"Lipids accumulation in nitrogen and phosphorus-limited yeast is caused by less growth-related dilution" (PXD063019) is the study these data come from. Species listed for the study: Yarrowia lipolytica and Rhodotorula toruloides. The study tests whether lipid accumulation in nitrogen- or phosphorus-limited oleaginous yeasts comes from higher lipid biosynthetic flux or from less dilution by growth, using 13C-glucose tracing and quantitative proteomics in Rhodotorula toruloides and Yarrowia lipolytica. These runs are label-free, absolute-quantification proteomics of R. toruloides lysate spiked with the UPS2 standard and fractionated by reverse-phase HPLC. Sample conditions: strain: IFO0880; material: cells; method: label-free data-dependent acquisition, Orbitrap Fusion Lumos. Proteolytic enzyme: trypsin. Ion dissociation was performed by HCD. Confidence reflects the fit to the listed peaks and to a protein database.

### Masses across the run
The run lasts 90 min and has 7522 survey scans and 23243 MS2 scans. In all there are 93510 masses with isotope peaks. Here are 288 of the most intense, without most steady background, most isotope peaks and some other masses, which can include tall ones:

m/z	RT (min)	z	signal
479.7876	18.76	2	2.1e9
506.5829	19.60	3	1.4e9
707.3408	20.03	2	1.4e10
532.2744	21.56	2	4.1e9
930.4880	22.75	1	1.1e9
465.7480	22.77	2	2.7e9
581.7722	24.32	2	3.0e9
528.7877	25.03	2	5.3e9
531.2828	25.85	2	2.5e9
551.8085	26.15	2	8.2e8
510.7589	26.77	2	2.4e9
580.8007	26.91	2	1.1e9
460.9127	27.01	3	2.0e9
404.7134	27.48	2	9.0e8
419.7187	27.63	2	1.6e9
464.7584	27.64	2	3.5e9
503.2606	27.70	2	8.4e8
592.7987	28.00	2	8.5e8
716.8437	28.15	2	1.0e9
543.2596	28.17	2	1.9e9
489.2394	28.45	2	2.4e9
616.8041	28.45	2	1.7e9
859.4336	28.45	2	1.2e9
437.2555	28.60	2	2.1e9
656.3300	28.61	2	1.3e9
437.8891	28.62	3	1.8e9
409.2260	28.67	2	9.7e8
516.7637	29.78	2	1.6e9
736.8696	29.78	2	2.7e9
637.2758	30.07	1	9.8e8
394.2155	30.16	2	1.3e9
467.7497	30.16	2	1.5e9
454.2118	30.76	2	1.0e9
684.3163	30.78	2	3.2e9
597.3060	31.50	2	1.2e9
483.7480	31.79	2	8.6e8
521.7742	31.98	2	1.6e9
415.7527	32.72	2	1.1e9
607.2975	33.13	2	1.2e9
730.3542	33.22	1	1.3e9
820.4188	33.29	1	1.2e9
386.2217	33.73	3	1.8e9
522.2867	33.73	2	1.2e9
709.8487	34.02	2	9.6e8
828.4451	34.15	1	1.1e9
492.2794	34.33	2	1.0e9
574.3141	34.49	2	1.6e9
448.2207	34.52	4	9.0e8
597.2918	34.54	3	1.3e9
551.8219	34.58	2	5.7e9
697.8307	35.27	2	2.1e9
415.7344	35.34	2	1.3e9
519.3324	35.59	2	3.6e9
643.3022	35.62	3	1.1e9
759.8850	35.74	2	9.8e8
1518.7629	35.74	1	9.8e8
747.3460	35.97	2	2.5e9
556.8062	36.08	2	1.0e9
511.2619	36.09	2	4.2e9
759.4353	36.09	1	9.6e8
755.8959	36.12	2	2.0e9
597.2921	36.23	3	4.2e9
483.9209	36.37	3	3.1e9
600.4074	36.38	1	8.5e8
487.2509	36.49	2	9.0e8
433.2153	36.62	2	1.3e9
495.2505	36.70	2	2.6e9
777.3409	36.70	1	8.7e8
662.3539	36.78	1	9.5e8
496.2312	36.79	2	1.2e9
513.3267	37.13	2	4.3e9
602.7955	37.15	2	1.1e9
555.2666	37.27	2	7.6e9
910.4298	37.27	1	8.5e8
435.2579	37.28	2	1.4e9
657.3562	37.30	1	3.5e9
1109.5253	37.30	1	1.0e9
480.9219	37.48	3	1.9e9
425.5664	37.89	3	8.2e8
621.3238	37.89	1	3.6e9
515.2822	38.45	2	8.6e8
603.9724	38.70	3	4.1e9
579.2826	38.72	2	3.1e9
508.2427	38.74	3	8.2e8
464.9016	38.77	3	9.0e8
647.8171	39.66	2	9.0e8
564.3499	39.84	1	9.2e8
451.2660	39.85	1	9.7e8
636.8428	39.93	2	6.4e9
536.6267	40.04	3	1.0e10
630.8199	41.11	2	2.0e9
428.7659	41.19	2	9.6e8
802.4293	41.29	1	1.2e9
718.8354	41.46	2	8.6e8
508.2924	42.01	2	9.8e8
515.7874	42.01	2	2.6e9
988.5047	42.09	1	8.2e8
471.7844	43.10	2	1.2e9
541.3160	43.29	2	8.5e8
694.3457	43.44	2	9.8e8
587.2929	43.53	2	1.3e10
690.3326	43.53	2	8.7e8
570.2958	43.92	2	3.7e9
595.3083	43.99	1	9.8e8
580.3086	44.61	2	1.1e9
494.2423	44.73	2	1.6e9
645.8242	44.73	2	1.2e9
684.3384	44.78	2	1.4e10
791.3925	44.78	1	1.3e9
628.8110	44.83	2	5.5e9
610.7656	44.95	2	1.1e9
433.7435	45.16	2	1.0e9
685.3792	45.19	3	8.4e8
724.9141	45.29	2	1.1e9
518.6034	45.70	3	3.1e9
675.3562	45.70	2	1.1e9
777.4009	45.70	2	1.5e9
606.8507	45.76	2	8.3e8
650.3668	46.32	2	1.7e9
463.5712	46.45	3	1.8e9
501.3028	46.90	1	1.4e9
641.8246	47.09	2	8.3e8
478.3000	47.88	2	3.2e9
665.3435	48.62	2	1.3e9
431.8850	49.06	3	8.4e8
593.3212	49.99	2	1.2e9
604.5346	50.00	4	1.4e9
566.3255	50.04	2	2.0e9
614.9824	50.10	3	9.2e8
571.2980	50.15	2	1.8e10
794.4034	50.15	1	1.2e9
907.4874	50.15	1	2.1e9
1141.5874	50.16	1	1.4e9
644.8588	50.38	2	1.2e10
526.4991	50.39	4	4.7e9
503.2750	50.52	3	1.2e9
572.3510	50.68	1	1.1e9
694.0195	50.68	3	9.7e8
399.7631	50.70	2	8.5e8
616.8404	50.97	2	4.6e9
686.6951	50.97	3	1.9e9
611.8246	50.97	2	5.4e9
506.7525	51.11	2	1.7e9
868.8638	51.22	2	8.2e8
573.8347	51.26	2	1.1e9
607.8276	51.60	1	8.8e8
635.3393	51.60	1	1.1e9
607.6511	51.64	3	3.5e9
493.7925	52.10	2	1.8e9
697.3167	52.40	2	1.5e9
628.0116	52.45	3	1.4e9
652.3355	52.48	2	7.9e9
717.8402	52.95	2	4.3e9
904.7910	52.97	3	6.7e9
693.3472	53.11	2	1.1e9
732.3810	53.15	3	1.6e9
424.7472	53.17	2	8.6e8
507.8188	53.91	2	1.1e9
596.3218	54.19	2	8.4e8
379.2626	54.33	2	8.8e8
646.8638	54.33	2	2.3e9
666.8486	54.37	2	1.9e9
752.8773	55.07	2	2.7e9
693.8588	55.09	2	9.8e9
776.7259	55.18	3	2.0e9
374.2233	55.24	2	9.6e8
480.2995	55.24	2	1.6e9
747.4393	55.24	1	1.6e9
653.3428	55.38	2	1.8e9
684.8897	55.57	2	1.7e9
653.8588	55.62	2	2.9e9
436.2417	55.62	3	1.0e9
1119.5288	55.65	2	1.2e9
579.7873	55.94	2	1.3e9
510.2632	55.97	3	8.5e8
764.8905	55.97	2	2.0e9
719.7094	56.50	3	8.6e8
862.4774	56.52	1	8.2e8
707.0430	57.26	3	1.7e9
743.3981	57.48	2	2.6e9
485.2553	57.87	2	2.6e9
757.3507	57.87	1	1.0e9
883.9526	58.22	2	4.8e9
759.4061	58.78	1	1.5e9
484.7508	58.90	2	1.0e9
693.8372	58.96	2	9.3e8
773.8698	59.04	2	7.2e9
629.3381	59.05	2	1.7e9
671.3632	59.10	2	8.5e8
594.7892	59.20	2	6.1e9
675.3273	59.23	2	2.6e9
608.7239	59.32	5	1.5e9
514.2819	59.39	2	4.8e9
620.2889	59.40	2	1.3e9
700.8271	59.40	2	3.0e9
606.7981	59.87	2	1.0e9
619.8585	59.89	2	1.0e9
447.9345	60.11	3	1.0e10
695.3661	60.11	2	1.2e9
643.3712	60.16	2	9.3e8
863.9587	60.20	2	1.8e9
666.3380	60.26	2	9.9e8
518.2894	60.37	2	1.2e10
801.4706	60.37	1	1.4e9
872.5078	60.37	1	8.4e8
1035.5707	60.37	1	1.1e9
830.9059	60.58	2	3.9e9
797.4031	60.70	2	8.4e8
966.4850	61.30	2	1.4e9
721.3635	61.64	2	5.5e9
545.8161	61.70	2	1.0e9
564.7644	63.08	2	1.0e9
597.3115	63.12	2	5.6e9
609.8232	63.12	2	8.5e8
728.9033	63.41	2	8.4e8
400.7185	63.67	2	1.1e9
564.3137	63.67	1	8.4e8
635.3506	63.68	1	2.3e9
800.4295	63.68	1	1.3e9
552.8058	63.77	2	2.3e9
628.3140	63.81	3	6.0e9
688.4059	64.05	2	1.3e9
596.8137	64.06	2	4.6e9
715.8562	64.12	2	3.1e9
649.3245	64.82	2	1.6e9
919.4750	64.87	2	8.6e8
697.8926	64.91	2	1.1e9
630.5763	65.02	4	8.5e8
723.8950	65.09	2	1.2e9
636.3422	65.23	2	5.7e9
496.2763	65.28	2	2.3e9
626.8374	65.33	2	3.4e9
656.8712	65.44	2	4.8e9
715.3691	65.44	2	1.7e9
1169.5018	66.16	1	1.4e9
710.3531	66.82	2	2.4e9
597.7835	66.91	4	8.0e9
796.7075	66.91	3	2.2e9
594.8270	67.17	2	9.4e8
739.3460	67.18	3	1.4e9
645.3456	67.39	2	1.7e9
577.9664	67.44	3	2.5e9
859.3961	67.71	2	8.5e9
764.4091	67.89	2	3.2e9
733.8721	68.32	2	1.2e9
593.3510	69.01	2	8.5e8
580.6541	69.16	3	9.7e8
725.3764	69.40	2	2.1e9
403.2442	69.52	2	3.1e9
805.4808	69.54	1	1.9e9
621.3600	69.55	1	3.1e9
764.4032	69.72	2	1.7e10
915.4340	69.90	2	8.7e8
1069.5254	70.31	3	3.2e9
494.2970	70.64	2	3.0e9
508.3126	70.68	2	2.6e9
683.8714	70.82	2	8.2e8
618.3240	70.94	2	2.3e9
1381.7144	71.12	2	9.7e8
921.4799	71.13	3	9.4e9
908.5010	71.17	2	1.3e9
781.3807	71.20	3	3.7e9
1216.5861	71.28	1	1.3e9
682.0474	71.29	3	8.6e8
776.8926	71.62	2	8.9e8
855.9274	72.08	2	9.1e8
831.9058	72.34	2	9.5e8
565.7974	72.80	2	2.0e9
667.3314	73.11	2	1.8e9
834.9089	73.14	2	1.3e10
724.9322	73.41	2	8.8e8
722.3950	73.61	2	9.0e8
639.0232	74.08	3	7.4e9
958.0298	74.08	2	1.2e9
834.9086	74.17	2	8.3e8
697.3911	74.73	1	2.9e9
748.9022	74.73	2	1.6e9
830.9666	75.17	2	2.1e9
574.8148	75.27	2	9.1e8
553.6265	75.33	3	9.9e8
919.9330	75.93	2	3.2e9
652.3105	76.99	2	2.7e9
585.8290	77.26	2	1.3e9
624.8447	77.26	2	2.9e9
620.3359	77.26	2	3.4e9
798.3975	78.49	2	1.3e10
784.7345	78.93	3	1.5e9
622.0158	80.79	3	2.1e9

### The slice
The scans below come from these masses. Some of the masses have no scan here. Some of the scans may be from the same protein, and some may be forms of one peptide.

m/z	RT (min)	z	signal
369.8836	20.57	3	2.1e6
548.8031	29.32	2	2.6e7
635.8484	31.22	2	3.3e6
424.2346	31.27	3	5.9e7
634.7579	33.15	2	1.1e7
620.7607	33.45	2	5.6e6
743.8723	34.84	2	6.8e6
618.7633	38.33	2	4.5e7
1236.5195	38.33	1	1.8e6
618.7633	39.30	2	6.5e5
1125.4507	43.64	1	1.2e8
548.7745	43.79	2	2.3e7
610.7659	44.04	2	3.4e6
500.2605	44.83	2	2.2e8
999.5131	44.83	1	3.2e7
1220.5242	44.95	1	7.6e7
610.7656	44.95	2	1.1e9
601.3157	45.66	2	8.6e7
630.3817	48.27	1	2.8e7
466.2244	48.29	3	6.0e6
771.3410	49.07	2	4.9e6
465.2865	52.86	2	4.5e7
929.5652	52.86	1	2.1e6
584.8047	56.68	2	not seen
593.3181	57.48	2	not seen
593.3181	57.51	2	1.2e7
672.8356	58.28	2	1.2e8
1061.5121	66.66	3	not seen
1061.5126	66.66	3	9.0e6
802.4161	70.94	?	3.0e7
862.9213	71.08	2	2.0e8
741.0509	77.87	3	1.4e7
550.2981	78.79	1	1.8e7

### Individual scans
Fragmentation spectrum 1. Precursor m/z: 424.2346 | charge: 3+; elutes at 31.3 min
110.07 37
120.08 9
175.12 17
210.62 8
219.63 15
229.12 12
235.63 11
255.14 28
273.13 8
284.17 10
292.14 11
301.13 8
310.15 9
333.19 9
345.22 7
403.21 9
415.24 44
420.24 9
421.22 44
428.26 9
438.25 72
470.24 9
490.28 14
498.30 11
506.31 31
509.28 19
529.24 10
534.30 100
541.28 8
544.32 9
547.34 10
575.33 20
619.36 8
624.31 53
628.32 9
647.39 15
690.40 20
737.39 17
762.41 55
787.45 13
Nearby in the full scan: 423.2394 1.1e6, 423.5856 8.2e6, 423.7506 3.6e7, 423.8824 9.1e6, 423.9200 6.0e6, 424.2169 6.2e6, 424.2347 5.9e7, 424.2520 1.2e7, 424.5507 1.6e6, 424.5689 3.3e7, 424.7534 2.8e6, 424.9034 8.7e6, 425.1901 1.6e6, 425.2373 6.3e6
Fragment assignments:
284.17,y2 +HK
438.25,y4 +PG
219.63,y4 2+
509.28,y5 +A
255.14,y5 2+
624.31,y6 +D
737.39,y7 +L
421.22,b3 +RYT
534.30,b4 +I
647.39,b5 +L
762.41,b6 +D
420.24,y4-H2O
403.21,b3-H2O
506.31,a4
229.12,int(LD)
292.14,int(PGH)
110.07,imm(H)
Matches:
* RYTILDAPGHK, 98%
Protein: Eukaryotic peptide chain release factor GTP-binding subunit (AAT19DRAFT_9598, A0A2T0A2M1)
Probably co-isolated: HYLDISAHASR/3 at m/z 423.88, with y1 175.12, b2 301.13, y3 333.19, y4 470.24, b4 529.24, y5 541.28, y6 628.32

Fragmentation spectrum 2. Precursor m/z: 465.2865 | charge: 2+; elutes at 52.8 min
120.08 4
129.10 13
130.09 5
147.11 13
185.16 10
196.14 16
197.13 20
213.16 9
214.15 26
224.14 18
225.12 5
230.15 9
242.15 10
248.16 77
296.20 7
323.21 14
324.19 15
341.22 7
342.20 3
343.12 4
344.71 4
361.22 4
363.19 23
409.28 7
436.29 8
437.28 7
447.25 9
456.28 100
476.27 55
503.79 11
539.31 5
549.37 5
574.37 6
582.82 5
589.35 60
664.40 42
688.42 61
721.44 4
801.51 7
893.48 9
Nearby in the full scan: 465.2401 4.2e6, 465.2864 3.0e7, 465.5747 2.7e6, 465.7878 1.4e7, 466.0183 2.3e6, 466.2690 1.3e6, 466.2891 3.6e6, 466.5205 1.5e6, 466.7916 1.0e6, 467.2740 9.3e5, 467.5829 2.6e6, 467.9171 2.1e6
Fragment assignments:
147.11,y1 +K
248.16,y2 +T
363.19,y3 +D
476.27,y4 +L
589.35,y5 +I
688.42,y6 +V
344.71,y6 2+
801.51,y7 +L
242.15,b2 +QL
341.22,b3 +V
129.10,y1-H2O
130.09,y1-NH3
230.15,y2-H2O
224.14,b2-H2O
225.12,b2-NH3
323.21,b3-H2O
324.19,b3-NH3
436.29,b4-H2O
437.28,b4-NH3
549.37,b5-H2O
664.40,b6-H2O
214.15,a2
456.28,p-H2O 2+
185.16,int(LV-CO)
213.16,int(LV)
342.20,int(ILD)
Matches:
* QLVILDTK, 99%
Protein: Eukaryotic peptide chain release factor GTP-binding subunit (AAT19DRAFT_9598, A0A2T0A2M1)

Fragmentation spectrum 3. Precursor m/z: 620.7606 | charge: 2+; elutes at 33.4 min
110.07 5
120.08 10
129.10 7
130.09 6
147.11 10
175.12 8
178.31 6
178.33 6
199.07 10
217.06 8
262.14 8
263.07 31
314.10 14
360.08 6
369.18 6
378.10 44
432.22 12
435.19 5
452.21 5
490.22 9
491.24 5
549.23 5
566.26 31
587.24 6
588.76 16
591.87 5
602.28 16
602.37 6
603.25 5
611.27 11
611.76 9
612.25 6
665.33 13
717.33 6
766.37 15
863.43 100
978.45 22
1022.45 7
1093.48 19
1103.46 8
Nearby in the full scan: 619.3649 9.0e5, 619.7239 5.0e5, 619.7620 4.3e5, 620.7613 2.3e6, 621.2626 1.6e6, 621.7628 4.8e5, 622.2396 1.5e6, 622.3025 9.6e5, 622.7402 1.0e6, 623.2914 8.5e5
Fragment assignments:
147.11,y1 +K
262.14,y2 +D
452.21,y3 +W(kyn)
566.26,y4 +N
665.33,y5 +V
766.37,y6 +T
863.43,y7 +P
432.22,y7 2+
978.45,y8 +D
1093.48,y9 +D
263.07,b2 +M(ox)D
378.10,b3 +D
129.10,y1-H2O
130.09,y1-NH3
435.19,y3-NH3
549.23,y4-NH3
199.07,b2-CH4SO
314.10,b3-CH4SO
360.08,b3-H2O
588.76,p-CH4SO 2+
611.76,p-H2O 2+
612.25,p-NH3 2+
Matches:
* M(ox)DDPTVNW(kyn)DK, 90%
Protein: Eukaryotic peptide chain release factor GTP-binding subunit (AAT19DRAFT_9598, A0A2T0A2M1)

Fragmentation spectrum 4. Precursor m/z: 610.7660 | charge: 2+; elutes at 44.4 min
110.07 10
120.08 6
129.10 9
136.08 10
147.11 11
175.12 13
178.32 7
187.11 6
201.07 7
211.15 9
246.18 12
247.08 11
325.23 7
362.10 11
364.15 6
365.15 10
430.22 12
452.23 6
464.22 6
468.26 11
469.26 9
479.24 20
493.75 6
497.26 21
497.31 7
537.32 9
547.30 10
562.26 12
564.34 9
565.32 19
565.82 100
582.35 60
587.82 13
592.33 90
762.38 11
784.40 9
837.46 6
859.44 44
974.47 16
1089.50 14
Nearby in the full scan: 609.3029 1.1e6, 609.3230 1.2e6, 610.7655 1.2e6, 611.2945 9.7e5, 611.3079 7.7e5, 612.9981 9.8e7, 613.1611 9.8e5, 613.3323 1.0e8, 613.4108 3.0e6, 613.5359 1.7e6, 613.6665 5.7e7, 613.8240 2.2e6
Fragment assignments:
147.11,y1 +K
562.26,y4 +NWD
762.38,y6 +TV
859.44,y7 +P
430.22,y7 2+
974.47,y8 +D
1089.50,y9 +D
247.08,b2 +MD
362.10,b3 +D
129.10,y1-H2O
Matches:
* MDDPTVNWDK, 99%
Protein: Eukaryotic peptide chain release factor GTP-binding subunit (AAT19DRAFT_9598, A0A2T0A2M1)

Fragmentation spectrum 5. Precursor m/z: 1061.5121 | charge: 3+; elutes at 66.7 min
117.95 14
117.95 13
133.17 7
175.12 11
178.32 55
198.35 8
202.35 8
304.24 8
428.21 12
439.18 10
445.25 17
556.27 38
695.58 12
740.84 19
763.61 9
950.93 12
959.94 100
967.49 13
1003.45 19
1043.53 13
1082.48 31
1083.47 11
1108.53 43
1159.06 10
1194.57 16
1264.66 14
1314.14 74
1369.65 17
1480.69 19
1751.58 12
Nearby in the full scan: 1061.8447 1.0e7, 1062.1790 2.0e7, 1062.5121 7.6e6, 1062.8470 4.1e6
Fragment assignments:
175.12,y1 +R
1082.48,y9
1480.69,y13
959.94,y17 2+
1108.53,y20 2+ +PLS
1159.06,y21 2+ +T
1194.57,y22 2+ +A
1314.14,y25 2+ +PAA
428.21,b5
556.27,b6 +Q
967.49,b11
1264.66,b14 +PLS
950.93,y17-H2O 2+
1369.65,y26-NH3 2+
439.18,int(PPDE)
Matches:
* PSTAAQPAAATPLSPPDEPSLTPGHSPMWDR, 90%
Protein: non-specific serine/threonine protein kinase (FGENESH: predicted gene_2.335, A0A0K3C9W8)

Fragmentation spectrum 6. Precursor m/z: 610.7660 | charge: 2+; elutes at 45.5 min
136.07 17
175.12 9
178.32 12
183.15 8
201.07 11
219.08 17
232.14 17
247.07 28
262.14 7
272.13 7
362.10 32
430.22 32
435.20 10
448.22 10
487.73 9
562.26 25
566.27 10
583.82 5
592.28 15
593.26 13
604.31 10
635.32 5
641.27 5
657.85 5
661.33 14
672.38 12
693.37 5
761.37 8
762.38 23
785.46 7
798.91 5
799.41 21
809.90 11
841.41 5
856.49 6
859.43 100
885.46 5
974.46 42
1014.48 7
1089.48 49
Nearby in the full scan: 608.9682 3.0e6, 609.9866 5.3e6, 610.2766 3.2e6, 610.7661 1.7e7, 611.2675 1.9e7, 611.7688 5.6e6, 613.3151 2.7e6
Same precursor as scan 4. Shared peaks include scan 4's b2, b3, y4, y6, y7, y7 2+, y8 and y9.
Fragment assignments:
262.14,y2 +DK
448.22,y3 +W
562.26,y4 +N
661.33,y5 +V
762.38,y6 +T
859.43,y7 +P
430.22,y7 2+
974.46,y8 +D
487.73,y8 2+
1089.48,y9 +D
247.07,b2 +MD
362.10,b3 +D
841.41,y7-H2O
219.08,a2
Matches:
* MDDPTVNWDK, 99%
Protein: Eukaryotic peptide chain release factor GTP-binding subunit (AAT19DRAFT_9598, A0A2T0A2M1)

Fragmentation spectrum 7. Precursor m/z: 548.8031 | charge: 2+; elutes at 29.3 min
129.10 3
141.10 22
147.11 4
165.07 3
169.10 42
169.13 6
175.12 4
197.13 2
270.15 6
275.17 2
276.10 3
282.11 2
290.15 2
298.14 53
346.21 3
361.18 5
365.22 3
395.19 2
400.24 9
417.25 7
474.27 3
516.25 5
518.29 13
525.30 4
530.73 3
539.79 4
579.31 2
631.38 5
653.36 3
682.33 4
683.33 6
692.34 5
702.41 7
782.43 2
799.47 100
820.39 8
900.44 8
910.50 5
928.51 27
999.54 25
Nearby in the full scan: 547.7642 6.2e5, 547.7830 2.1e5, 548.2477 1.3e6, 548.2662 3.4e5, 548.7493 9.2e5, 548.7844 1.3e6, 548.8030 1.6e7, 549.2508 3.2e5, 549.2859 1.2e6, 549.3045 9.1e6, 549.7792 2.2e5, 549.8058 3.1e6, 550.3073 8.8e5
Fragment assignments:
147.11,y1 +K
275.17,y2 +Q
346.21,y3 +A
417.25,y4 +A
518.29,y5 +T
631.38,y6 +L
702.41,y7 +A
799.47,y8 +P
400.24,y8 2+
928.51,y9 +E
999.54,y10 +A
169.10,b2 +PA
298.14,b3 +E
395.19,b4 +P
579.31,b6 +AL
129.10,y1-H2O
910.50,y9-H2O
141.10,a2
270.15,a3
539.79,p-H2O 2+
525.30,int(PALTAA)
Matches:
* PAEPALTAAQK, 99%
Protein: non-specific serine/threonine protein kinase (FGENESH: predicted gene_2.335, A0A0K3C9W8)

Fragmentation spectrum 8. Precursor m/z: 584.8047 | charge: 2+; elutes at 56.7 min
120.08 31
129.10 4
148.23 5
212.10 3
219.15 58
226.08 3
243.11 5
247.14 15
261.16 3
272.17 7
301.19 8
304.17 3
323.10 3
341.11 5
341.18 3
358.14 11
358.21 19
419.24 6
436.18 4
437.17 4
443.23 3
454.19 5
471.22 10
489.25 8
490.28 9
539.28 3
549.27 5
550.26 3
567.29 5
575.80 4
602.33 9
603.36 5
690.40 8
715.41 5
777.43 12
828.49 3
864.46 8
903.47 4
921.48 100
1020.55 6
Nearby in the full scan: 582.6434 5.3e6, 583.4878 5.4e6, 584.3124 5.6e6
Fragment assignments: nothing assigned
Matches: none found

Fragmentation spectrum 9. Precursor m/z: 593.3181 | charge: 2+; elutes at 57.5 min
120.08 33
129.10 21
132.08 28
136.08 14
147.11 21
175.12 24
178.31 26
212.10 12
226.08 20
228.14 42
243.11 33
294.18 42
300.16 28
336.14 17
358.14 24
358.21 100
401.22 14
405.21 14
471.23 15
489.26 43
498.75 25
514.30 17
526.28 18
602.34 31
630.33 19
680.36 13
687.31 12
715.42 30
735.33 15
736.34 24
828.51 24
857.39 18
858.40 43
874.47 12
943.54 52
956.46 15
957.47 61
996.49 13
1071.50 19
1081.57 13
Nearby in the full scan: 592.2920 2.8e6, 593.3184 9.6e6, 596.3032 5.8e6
Fragment assignments:
147.11,y1 +K
358.21,y3 +PN
489.26,y4 +M
602.34,y5 +L
715.42,y6 +L
828.51,y7 +L
943.54,y8 +D
243.11,b2 +NQ
358.14,b3 +D
471.23,b4 +L
129.10,y1-H2O
226.08,b2-NH3
680.36,b6-NH3
Matches:
* NQDLLLMPNK, 99%
Protein: Eukaryotic peptide chain release factor GTP-binding subunit (AAT19DRAFT_9598, A0A2T0A2M1)
Probably co-isolated: INVC(nem)DLPER/2 at m/z 592.29, with y1 175.12, b2 228.14, y3 401.22, y4 514.30, y6 857.39, y7 956.46

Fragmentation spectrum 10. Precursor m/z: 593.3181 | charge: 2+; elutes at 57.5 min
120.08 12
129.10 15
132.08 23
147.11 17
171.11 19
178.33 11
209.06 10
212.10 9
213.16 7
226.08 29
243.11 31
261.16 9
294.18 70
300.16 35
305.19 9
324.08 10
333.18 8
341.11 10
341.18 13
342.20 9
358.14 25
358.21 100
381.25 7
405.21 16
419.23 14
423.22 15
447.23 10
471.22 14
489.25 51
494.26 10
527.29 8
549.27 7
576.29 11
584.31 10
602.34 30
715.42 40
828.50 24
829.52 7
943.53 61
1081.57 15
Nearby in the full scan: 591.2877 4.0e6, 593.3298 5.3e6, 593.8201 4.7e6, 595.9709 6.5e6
Same precursor as scan 9 and at about the same time. The peaks in common include that scan's b4, y1, y3, y4, y5, y6, y7 and y8.
Fragment assignments:
147.11,y1 +K
261.16,y2 +N
358.21,y3 +P
489.25,y4 +M
602.34,y5 +L
715.42,y6 +L
828.50,y7 +L
943.53,y8 +D
243.11,b2 +NQ
358.14,b3 +D
471.22,b4 +L
584.31,b5 +L
129.10,y1-H2O
341.18,y3-NH3
527.29,y9-H2O 2+
226.08,b2-NH3
341.11,b3-NH3
212.10,int(PN)
342.20,int(DLL)
Matches:
* NQDLLLMPNK, 99%
Protein: Eukaryotic peptide chain release factor GTP-binding subunit (AAT19DRAFT_9598, A0A2T0A2M1)

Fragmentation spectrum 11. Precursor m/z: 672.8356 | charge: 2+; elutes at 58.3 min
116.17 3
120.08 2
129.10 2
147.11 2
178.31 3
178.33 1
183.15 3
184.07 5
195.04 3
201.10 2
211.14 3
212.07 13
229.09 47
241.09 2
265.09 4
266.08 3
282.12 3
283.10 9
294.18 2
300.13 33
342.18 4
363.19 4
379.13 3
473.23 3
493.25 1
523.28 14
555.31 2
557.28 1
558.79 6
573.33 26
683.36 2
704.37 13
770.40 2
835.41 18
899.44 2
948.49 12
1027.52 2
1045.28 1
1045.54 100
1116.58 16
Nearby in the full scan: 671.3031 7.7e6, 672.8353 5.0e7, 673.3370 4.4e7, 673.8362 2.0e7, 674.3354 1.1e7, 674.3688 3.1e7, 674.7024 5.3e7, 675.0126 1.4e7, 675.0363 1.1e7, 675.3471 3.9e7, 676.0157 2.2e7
Fragment assignments:
147.11,y1 +K
363.19,y3 +SE
573.33,y5 +PI
704.37,y6 +M
835.41,y7 +M
948.49,y8 +L
1045.54,y9 +P
523.28,y9 2+
1116.58,y10 +A
558.79,y10 2+
229.09,b2 +NN
300.13,b3 +A
129.10,y1-H2O
555.31,y5-H2O
1027.52,y9-H2O
212.07,b2-NH3
282.12,b3-H2O
283.10,b3-NH3
201.10,a2
183.15,int(PL-CO)
211.14,int(PL)
342.18,int(PLM)
473.23,int(PLMM)
683.36,int(PLMMPI)
Matches:
* NNAPLMMPISEK, 99%
Protein: Eukaryotic peptide chain release factor GTP-binding subunit (AAT19DRAFT_9598, A0A2T0A2M1)

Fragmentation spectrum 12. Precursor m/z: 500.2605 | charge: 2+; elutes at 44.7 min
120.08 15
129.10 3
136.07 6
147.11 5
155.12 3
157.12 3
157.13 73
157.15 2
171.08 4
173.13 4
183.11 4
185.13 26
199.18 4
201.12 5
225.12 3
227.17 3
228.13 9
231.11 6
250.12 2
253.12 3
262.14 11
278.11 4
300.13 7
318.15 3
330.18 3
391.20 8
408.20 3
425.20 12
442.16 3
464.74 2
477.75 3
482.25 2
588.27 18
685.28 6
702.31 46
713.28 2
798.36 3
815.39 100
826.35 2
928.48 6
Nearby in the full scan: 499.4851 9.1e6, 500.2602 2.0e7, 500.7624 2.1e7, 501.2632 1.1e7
Fragment assignments:
147.11,y1 +K
262.14,y2 +D
425.20,y3 +Y
588.27,y4 +Y
702.31,y5 +N
815.39,y6 +L
408.20,y6 2+
928.48,y7 +L
464.74,y7 2+
185.13,b2 +AL
129.10,y1-H2O
685.28,y5-NH3
798.36,y6-NH3
157.13,a2
199.18,int(LL-CO)
227.17,int(LL)
228.13,int(LN)
250.12,int(NY-CO)
278.11,int(NY)
391.20,int(LNY)
442.16,int(YYD)
136.07,imm(Y)
Matches:
* ALLNYYDK, 99%
Protein: Eukaryotic peptide chain release factor GTP-binding subunit (AAT19DRAFT_9598, A0A2T0A2M1)

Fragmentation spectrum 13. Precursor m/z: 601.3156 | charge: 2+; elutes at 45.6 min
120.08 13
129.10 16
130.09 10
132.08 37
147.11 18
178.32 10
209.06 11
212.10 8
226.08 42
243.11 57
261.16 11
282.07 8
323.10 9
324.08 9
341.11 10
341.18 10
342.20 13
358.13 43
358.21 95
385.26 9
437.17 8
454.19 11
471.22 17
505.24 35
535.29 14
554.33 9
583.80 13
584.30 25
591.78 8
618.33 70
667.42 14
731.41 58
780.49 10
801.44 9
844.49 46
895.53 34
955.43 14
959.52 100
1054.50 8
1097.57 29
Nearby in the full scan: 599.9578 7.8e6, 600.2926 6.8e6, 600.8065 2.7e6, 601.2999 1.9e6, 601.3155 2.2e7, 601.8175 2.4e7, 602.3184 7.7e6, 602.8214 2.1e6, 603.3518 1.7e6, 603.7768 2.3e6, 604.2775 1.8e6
Compared with scan 9, this peptide measures about 16.00 Da heavier. Shared peaks include that scan's b2, b3, b4, y1 and y3. Shifted by that mass: scan 9's y4 to 505.24, y5 to 618.33, y6 to 731.41, y7 to 844.49, y8 to 959.52.
Fragment assignments:
147.11,y1 +K
261.16,y2 +N
358.21,y3 +P
505.24,y4 +M(ox)
618.33,y5 +L
731.41,y6 +L
844.49,y7 +L
959.52,y8 +D
243.11,b2 +NQ
358.13,b3 +D
471.22,b4 +L
584.30,b5 +L
129.10,y1-H2O
130.09,y1-NH3
341.18,y3-NH3
667.42,y6-CH4SO
780.49,y7-CH4SO
895.53,y8-CH4SO
535.29,y9-H2O 2+
226.08,b2-NH3
341.11,b3-NH3
454.19,b4-NH3
212.10,int(PN)
342.20,int(DLL)
Matches:
* NQDLLLM(ox)PNK, 99%
Protein: Eukaryotic peptide chain release factor GTP-binding subunit (AAT19DRAFT_9598, A0A2T0A2M1)

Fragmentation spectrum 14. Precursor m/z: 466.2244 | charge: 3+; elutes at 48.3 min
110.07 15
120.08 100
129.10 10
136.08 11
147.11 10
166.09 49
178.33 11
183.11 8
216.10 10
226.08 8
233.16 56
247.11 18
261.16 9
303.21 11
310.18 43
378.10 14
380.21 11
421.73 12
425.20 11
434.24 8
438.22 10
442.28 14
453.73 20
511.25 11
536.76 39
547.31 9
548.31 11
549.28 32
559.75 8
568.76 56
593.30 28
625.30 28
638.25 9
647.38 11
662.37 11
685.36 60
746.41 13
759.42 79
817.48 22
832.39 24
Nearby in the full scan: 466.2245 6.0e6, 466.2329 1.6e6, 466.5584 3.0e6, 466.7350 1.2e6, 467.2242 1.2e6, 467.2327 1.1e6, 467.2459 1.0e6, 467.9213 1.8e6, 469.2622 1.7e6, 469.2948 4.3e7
Fragment assignments:
147.11,y1 +K
303.21,y2 +R
549.28,y4 +MD
662.37,y5 +L
759.42,y6 +P
380.21,y6 2+
453.73,y7 2+ +M(ox)
511.25,y8 2+ +D
568.76,y9 2+ +D
625.30,y10 2+ +L
261.16,b2 +FL
638.25,b5 +DDM(ox)
129.10,y1-H2O
421.73,y7-CH4SO 2+
536.76,y9-CH4SO 2+
559.75,y9-H2O 2+
593.30,y10-CH4SO 2+
233.16,a2
378.10,int(DDM(ox))
120.08,imm(F)
Matches:
* FLDDM(ox)PLMDRK, 99%
Protein: Eukaryotic peptide chain release factor GTP-binding subunit (AAT19DRAFT_9598, A0A2T0A2M1)

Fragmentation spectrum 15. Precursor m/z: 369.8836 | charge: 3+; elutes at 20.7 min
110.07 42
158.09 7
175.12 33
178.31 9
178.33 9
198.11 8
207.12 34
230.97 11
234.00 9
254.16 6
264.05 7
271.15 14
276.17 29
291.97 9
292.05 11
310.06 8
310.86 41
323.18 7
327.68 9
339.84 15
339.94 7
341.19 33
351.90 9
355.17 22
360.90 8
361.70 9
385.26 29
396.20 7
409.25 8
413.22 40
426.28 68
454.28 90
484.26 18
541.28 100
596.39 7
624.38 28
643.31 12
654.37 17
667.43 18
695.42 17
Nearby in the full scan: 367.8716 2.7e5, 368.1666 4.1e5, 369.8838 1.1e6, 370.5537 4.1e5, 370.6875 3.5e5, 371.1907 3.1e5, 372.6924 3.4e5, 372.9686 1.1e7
Fragment assignments:
175.12,y1 +R
276.17,y2 +T
413.22,y3 +H
207.12,y3 2+
484.26,y4 +A
541.28,y5 +G
271.15,y5 2+
654.37,y6 +L
327.68,y6 2+
254.16,b2 +RP
341.19,b3 +S
454.28,b4 +L
624.38,b6 +LG
695.42,b7 +A
158.09,y1-NH3
396.20,y3-NH3
198.11,y3-H2O 2+
323.18,b3-H2O
426.28,a4
596.39,a6
667.43,a7
110.07,imm(H)
Matches:
* RPSLLGAHTR, 99%
Protein: BY PROTMAP: gi|472584611|gb|EMS22197.1| WD repeat protein [Rhodosporidium toruloides NP11] gi|647399282|emb|CDR43849.1| RHTO0S08e06986g1_1 [Rhodosporidium toruloides] (FGENESH: predicted gene_5.542, A0A0K3CIS9)

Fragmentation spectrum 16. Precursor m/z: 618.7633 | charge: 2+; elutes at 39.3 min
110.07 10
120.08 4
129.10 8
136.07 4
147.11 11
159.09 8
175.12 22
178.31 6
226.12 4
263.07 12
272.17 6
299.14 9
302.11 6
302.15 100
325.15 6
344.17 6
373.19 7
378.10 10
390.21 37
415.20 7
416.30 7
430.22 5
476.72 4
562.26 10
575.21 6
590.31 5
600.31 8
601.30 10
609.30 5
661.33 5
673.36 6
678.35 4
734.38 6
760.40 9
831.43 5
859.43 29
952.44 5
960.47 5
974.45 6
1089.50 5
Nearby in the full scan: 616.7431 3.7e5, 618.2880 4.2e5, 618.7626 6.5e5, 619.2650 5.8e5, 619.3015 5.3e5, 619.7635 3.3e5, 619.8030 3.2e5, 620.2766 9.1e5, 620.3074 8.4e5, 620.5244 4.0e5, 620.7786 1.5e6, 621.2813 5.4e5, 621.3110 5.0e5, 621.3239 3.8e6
Relative to scan 3, the neutral mass is about 3.99 Da lighter. Shared peaks include that scan's b2, b3 and y1. Shifted by that mass, divided by the ion's charge: that scan's y4 to 562.26, y5 to 661.33, y7 to 859.43, y7 2+ to 430.22, y8 to 974.45.
Fragment assignments:
147.11,y1 +K
562.26,y4 +NWD
661.33,y5 +V
859.43,y7 +PT
430.22,y7 2+
974.45,y8 +D
1089.50,y9 +D
263.07,b2 +M(ox)D
378.10,b3 +D
129.10,y1-H2O
159.09,imm(W)
Matches:
* M(ox)DDPTVNWDK, 99%
Protein: Eukaryotic peptide chain release factor GTP-binding subunit (AAT19DRAFT_9598, A0A2T0A2M1)

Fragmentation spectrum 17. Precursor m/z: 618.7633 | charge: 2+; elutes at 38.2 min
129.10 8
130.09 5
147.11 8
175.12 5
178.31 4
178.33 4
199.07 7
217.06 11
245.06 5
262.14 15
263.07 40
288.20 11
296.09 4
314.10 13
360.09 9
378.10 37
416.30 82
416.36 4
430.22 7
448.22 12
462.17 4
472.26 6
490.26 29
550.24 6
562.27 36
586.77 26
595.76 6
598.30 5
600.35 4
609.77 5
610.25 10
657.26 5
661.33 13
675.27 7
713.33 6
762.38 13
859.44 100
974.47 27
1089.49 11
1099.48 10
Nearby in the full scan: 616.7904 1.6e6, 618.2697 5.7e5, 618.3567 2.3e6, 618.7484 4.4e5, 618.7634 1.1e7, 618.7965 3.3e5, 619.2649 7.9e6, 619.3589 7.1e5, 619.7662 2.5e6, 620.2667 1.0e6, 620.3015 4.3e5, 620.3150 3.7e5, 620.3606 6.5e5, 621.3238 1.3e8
Same precursor as scan 16. The peaks in common include scan 16's b3, y1, y4, y5, y7, y7 2+, y8 and y9.
Fragment assignments:
147.11,y1 +K
262.14,y2 +D
448.22,y3 +W
562.27,y4 +N
661.33,y5 +V
762.38,y6 +T
859.44,y7 +P
430.22,y7 2+
974.47,y8 +D
1089.49,y9 +D
263.07,b2 +M(ox)D
378.10,b3 +D
675.27,b6 +PTV
129.10,y1-H2O
130.09,y1-NH3
199.07,b2-CH4SO
245.06,b2-H2O
314.10,b3-CH4SO
360.09,b3-H2O
657.26,b6-H2O
586.77,p-CH4SO 2+
610.25,p-NH3 2+
598.30,int(PTVNW)
713.33,int(PTVNWD)
Matches:
* M(ox)DDPTVNWDK, 99%
Protein: Eukaryotic peptide chain release factor GTP-binding subunit (AAT19DRAFT_9598, A0A2T0A2M1)

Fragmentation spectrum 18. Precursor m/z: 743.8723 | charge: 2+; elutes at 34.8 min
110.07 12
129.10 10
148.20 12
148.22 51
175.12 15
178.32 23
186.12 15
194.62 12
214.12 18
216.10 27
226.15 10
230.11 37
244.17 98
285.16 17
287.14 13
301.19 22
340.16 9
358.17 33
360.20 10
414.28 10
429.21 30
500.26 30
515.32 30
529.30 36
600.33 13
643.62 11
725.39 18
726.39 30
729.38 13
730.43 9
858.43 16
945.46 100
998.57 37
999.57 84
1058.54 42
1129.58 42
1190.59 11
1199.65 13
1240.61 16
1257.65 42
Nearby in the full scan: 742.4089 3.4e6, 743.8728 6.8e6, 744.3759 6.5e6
Fragment assignments:
529.30,y5
600.33,y6 +A
729.38,y7 +E
858.43,y8 +E
945.46,y9 +S
1058.54,y10 +I
1129.58,y11 +A
1257.65,y12 +Q
230.11,b2 +TQ
358.17,b3 +Q
429.21,b4 +A
129.10,y1-H2O
1240.61,y12-NH3
340.16,b3-H2O
Matches:
* TQQAISEEAPDVAK, 99%
Protein: Eukaryotic peptide chain release factor GTP-binding subunit (AAT19DRAFT_9598, A0A2T0A2M1)

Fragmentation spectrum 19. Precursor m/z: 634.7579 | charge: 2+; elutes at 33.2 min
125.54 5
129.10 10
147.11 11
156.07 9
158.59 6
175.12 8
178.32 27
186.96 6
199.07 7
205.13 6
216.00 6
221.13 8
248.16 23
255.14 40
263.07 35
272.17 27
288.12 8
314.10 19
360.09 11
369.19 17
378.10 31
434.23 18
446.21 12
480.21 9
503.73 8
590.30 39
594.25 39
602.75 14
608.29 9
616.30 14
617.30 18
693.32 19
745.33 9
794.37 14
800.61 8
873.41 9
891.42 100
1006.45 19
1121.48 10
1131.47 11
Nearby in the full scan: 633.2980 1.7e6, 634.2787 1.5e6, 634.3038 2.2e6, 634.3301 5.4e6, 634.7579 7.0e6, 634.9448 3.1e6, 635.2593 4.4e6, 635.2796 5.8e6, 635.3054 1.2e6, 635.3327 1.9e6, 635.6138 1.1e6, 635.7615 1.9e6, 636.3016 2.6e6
Compared with scan 16, the neutral mass is about 31.99 Da heavier. Recurring here: that scan's b2, b3 and y1. Shifted by that mass, divided by the ion's charge: that scan's y4 to 594.25, y5 to 693.32, y7 to 891.42, y7 2+ to 446.21, y8 to 1006.45.
Fragment assignments:
147.11,y1 +K
480.21,y3 +W(diox)D
594.25,y4 +N
693.32,y5 +V
794.37,y6 +T
891.42,y7 +P
446.21,y7 2+
1006.45,y8 +D
503.73,y8 2+
1121.48,y9 +D
263.07,b2 +M(ox)D
378.10,b3 +D
129.10,y1-H2O
873.41,y7-H2O
199.07,b2-CH4SO
314.10,b3-CH4SO
360.09,b3-H2O
Matches:
* M(ox)DDPTVNW(diox)DK, 90%
Protein: Eukaryotic peptide chain release factor GTP-binding subunit (AAT19DRAFT_9598, A0A2T0A2M1)

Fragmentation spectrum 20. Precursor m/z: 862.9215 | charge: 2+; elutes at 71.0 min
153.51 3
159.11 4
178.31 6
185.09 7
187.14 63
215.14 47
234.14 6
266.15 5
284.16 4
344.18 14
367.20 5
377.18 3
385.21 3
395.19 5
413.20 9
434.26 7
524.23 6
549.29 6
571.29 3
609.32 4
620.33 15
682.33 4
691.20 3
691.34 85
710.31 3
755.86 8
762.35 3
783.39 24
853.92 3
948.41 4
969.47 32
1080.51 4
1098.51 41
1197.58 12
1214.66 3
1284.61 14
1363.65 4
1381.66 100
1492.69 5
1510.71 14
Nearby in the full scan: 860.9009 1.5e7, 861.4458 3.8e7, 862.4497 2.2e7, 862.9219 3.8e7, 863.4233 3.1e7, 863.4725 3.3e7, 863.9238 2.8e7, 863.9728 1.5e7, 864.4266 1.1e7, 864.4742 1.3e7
Fragment assignments:
234.14,y2 +SK
434.26,y4 +SL
549.29,y5 +D
620.33,y6 +A
783.39,y7 +Y
969.47,y8 +W
1098.51,y9 +E
1197.58,y10 +V
1284.61,y11 +S
1381.66,y12 +P
691.34,y12 2+
1510.71,y13 +E
755.86,y13 2+
215.14,b2 +TL
344.18,b3 +E
1080.51,y9-H2O
1363.65,y12-H2O
682.33,y12-H2O 2+
1492.69,y13-H2O
609.32,b6-H2O
187.14,a2
853.92,p-H2O 2+
185.09,int(PS)
266.15,int(PSV-H2O)
284.16,int(PSV)
413.20,int(EPSV)
762.35,int(PSVEWY)
Matches:
* TLEPSVEWYADSLSK, 99%
Protein: Transcription factor hoxa13 (AAT19DRAFT_8668, A0A2T0AHZ7)

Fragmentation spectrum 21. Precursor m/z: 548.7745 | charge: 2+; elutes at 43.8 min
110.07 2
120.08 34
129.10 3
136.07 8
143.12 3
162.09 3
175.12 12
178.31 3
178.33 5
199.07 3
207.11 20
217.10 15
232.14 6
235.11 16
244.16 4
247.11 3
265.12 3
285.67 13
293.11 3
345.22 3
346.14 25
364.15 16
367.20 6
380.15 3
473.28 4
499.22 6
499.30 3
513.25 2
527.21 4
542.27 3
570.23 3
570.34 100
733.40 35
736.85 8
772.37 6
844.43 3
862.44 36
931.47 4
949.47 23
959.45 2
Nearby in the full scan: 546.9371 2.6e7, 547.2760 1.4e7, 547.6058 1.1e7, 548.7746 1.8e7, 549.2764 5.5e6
Fragment assignments:
175.12,y1 +R
232.14,y2 +G
345.22,y3 +L
473.28,y4 +Q
570.34,y5 +P
285.67,y5 2+
733.40,y6 +Y
367.20,y6 2+
862.44,y7 +E
949.47,y8 +S
235.11,b2 +FS
364.15,b3 +E
527.21,b4 +Y
844.43,y7-H2O
931.47,y8-H2O
217.10,b2-H2O
346.14,b3-H2O
207.11,a2
499.22,a4
265.12,int(EY-CO)
293.11,int(EY)
380.15,int(SEY)
120.08,imm(F)
136.07,imm(Y)
Matches:
* FSEYPQLGR, 99%
Protein: Eukaryotic peptide chain release factor GTP-binding subunit (AAT19DRAFT_9598, A0A2T0A2M1)

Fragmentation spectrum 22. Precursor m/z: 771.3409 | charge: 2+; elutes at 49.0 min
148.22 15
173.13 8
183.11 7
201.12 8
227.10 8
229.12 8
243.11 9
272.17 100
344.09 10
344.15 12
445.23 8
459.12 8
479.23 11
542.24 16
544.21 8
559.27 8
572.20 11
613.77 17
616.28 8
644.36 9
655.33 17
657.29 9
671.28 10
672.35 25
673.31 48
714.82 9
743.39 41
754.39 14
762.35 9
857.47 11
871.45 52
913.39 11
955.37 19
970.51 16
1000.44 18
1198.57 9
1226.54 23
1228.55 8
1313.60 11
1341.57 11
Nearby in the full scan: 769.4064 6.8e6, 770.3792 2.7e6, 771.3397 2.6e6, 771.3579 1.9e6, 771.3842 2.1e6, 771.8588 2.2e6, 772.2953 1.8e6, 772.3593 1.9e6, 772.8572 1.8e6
Fragment assignments:
272.17,y2 +PR
913.39,y7
1000.44,y8 +S
1226.54,y10 +PE
613.77,y10 2+
1341.57,y11 +D
671.28,y11 2+
201.12,b2 +VT
542.24,b5 +DPE
183.11,b2-H2O
173.13,a2
Matches:
* VTDPESTDYFDPR, 90%
Protein: non-specific serine/threonine protein kinase (FGENESH: predicted gene_2.335, A0A0K3C9W8)
Probably co-isolated: LDDC(nem)VVVGHSMGGK/2 at m/z 771.36, with b2 229.12, b3 344.15, y5 479.23, b4 572.20, y6 616.28, y7 673.31, y9 871.45, y10 970.51, y11 1198.57, y12 1313.60

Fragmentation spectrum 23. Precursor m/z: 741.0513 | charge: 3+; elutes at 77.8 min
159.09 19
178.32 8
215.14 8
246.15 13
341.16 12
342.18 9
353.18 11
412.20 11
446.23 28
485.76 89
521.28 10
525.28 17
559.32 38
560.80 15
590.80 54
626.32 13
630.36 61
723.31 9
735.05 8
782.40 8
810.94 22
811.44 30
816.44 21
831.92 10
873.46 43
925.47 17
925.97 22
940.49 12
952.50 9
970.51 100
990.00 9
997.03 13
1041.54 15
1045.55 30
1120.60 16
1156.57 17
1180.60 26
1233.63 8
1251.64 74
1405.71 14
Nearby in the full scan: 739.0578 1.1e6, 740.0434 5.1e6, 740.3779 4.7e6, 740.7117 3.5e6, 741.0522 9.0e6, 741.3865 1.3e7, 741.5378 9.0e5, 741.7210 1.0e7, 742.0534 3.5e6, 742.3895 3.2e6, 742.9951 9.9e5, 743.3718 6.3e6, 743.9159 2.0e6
Fragment assignments:
246.15,y2 +AR
446.23,y4 +AE
559.32,y5 +I
630.36,y6 +A
816.44,y7 +W
873.46,y8 +G
970.51,y9 +P
485.76,y9 2+
1041.54,y10 +A
521.28,y10 2+
1156.57,y11 +D
940.49,y18 2+
997.03,y19 2+ +L
1045.55,y20 2+ +P
342.18,b3 +MPL
952.50,b9
1180.60,b11 +LD
590.80,b11 2+
1251.64,b12 +A
626.32,b12 2+
1405.71,b14 +PG
831.92,b16 2+ +WA
1233.63,b12-H2O
735.05,p-H2O 3+
215.14,int(TL)
341.16,int(PGW)
412.20,int(APGW)
525.28,int(PGWAI)
159.09,imm(W)
Matches:
* MPLSIAHTTLDAPGWAIAEAR, 99%
Protein: Proteophosphoglycan ppg4 (FGENESH: predicted gene_1.680, A0A0K3C593)

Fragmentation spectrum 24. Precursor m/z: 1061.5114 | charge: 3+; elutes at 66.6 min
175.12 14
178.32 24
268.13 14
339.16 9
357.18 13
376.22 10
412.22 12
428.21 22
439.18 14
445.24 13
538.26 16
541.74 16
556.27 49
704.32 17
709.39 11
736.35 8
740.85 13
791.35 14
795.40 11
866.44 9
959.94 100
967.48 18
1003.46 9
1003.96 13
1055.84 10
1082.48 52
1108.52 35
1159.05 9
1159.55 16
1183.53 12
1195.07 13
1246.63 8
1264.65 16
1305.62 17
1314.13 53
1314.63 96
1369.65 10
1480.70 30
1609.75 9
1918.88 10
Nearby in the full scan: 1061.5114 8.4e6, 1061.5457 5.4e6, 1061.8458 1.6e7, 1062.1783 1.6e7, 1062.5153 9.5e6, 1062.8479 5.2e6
Same precursor as scan 5 and at about the same time. The peaks in common include scan 5's b14, y1, y9, y13, y17 2+, y20 2+, y21 2+ and y25 2+.
Fragment assignments:
175.12,y1 +R
704.32,y5
791.35,y6 +S
1082.48,y9 +PGH
541.74,y9 2+
1183.53,y10 +T
1480.70,y13 +PSL
740.85,y13 2+
1609.75,y14 +E
1918.88,y17 +PPD
959.94,y17 2+
1003.46,y18 2+ +S
1108.52,y20 2+ +PL
1159.05,y21 2+ +T
1314.13,y25 2+
357.18,b4
428.21,b5 +A
556.27,b6 +Q
795.40,b9 +PAA
866.44,b10 +A
967.48,b11 +T
1264.65,b14 +PLS
1305.62,y25-NH3 2+
1369.65,y26-NH3 2+
268.13,b3-H2O
339.16,b4-H2O
538.26,b6-H2O
1246.63,b14-H2O
1055.84,p-NH3 3+
412.22,int(PAAAT)
439.18,int(PPDE)
1003.96,y18 2+ iso1
1159.55,y21 2+ iso1
1314.63,y25 2+ iso1
Matches:
* PSTAAQPAAATPLSPPDEPSLTPGHSPMWDR, 99%
Protein: non-specific serine/threonine protein kinase (FGENESH: predicted gene_2.335, A0A0K3C9W8)

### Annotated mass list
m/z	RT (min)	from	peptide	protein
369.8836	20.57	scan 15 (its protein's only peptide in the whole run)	RPSLLGAHTR	BY PROTMAP: gi|472584611|gb|EMS22197.1| WD repeat protein [Rhodosporidium toruloides NP11] gi|647399282|emb|CDR43849.1| RHTO0S08e06986g1_1 [Rhodosporidium toruloides] (A0A0K3CIS9) (rests on one peptide)
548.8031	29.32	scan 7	PAEPALTAAQK	non-specific serine/threonine protein kinase (A0A0K3C9W8)
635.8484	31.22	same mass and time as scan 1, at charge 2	RYTILDAPGHK	Eukaryotic peptide chain release factor GTP-binding subunit (A0A2T0A2M1)
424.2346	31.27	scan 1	RYTILDAPGHK	Eukaryotic peptide chain release factor GTP-binding subunit (A0A2T0A2M1)
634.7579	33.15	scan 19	M(ox)DDPTVNW(diox)DK	Eukaryotic peptide chain release factor GTP-binding subunit (A0A2T0A2M1)
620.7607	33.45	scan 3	M(ox)DDPTVNW(kyn)DK	Eukaryotic peptide chain release factor GTP-binding subunit (A0A2T0A2M1)
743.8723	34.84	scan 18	TQQAISEEAPDVAK	Eukaryotic peptide chain release factor GTP-binding subunit (A0A2T0A2M1)
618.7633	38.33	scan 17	M(ox)DDPTVNWDK	Eukaryotic peptide chain release factor GTP-binding subunit (A0A2T0A2M1)
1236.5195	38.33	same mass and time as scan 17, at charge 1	M(ox)DDPTVNWDK	Eukaryotic peptide chain release factor GTP-binding subunit (A0A2T0A2M1)
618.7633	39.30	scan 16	M(ox)DDPTVNWDK	Eukaryotic peptide chain release factor GTP-binding subunit (A0A2T0A2M1)
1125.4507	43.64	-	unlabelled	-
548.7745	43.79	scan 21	FSEYPQLGR	Eukaryotic peptide chain release factor GTP-binding subunit (A0A2T0A2M1)
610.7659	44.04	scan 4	MDDPTVNWDK	Eukaryotic peptide chain release factor GTP-binding subunit (A0A2T0A2M1)
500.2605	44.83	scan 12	ALLNYYDK	Eukaryotic peptide chain release factor GTP-binding subunit (A0A2T0A2M1)
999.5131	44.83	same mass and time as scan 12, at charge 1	ALLNYYDK	Eukaryotic peptide chain release factor GTP-binding subunit (A0A2T0A2M1)
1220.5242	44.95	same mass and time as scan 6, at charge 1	MDDPTVNWDK	Eukaryotic peptide chain release factor GTP-binding subunit (A0A2T0A2M1)
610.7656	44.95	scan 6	MDDPTVNWDK	Eukaryotic peptide chain release factor GTP-binding subunit (A0A2T0A2M1)
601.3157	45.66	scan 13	NQDLLLM(ox)PNK	Eukaryotic peptide chain release factor GTP-binding subunit (A0A2T0A2M1)
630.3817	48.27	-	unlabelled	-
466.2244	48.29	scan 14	FLDDM(ox)PLMDRK	Eukaryotic peptide chain release factor GTP-binding subunit (A0A2T0A2M1)
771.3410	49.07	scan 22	VTDPESTDYFDPR	non-specific serine/threonine protein kinase (A0A0K3C9W8)
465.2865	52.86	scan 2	QLVILDTK	Eukaryotic peptide chain release factor GTP-binding subunit (A0A2T0A2M1)
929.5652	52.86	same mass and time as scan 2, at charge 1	QLVILDTK	Eukaryotic peptide chain release factor GTP-binding subunit (A0A2T0A2M1)
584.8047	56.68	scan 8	unlabelled	-
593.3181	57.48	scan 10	NQDLLLMPNK	Eukaryotic peptide chain release factor GTP-binding subunit (A0A2T0A2M1)
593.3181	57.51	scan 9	NQDLLLMPNK	Eukaryotic peptide chain release factor GTP-binding subunit (A0A2T0A2M1)
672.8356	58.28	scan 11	NNAPLMMPISEK	Eukaryotic peptide chain release factor GTP-binding subunit (A0A2T0A2M1)
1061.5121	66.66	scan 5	PSTAAQPAAATPLSPPDEPSLTPGHSPMWDR	non-specific serine/threonine protein kinase (A0A0K3C9W8)
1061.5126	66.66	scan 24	PSTAAQPAAATPLSPPDEPSLTPGHSPMWDR	non-specific serine/threonine protein kinase (A0A0K3C9W8)
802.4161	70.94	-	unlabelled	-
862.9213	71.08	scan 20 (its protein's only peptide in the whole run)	TLEPSVEWYADSLSK	Transcription factor hoxa13 (A0A2T0AHZ7) (rests on one peptide)
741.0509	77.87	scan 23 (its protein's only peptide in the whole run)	MPLSIAHTTLDAPGWAIAEAR	Proteophosphoglycan ppg4 (A0A0K3C593) (rests on one peptide)
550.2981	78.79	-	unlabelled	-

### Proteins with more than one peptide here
- Scans 1, 2, 3, 4, 6, 9, 10, 11, 12, 13, 14, 16, 17, 18, 19 and 21: 9 peptides of Eukaryotic peptide chain release factor GTP-binding subunit (AAT19DRAFT_9598, A0A2T0A2M1). These scans cover residues 361-371, 430-439, 497-519, 539-548, 607-614, 638-645, 679-687 and 705-718 of its 724 residues.
- Scans 5, 7, 22 and 24: 3 peptides of non-specific serine/threonine protein kinase (FGENESH: predicted gene_2.335, A0A0K3C9W8). These scans cover residues 833-843, 1128-1158 and 2460-2472 of its 2924 residues.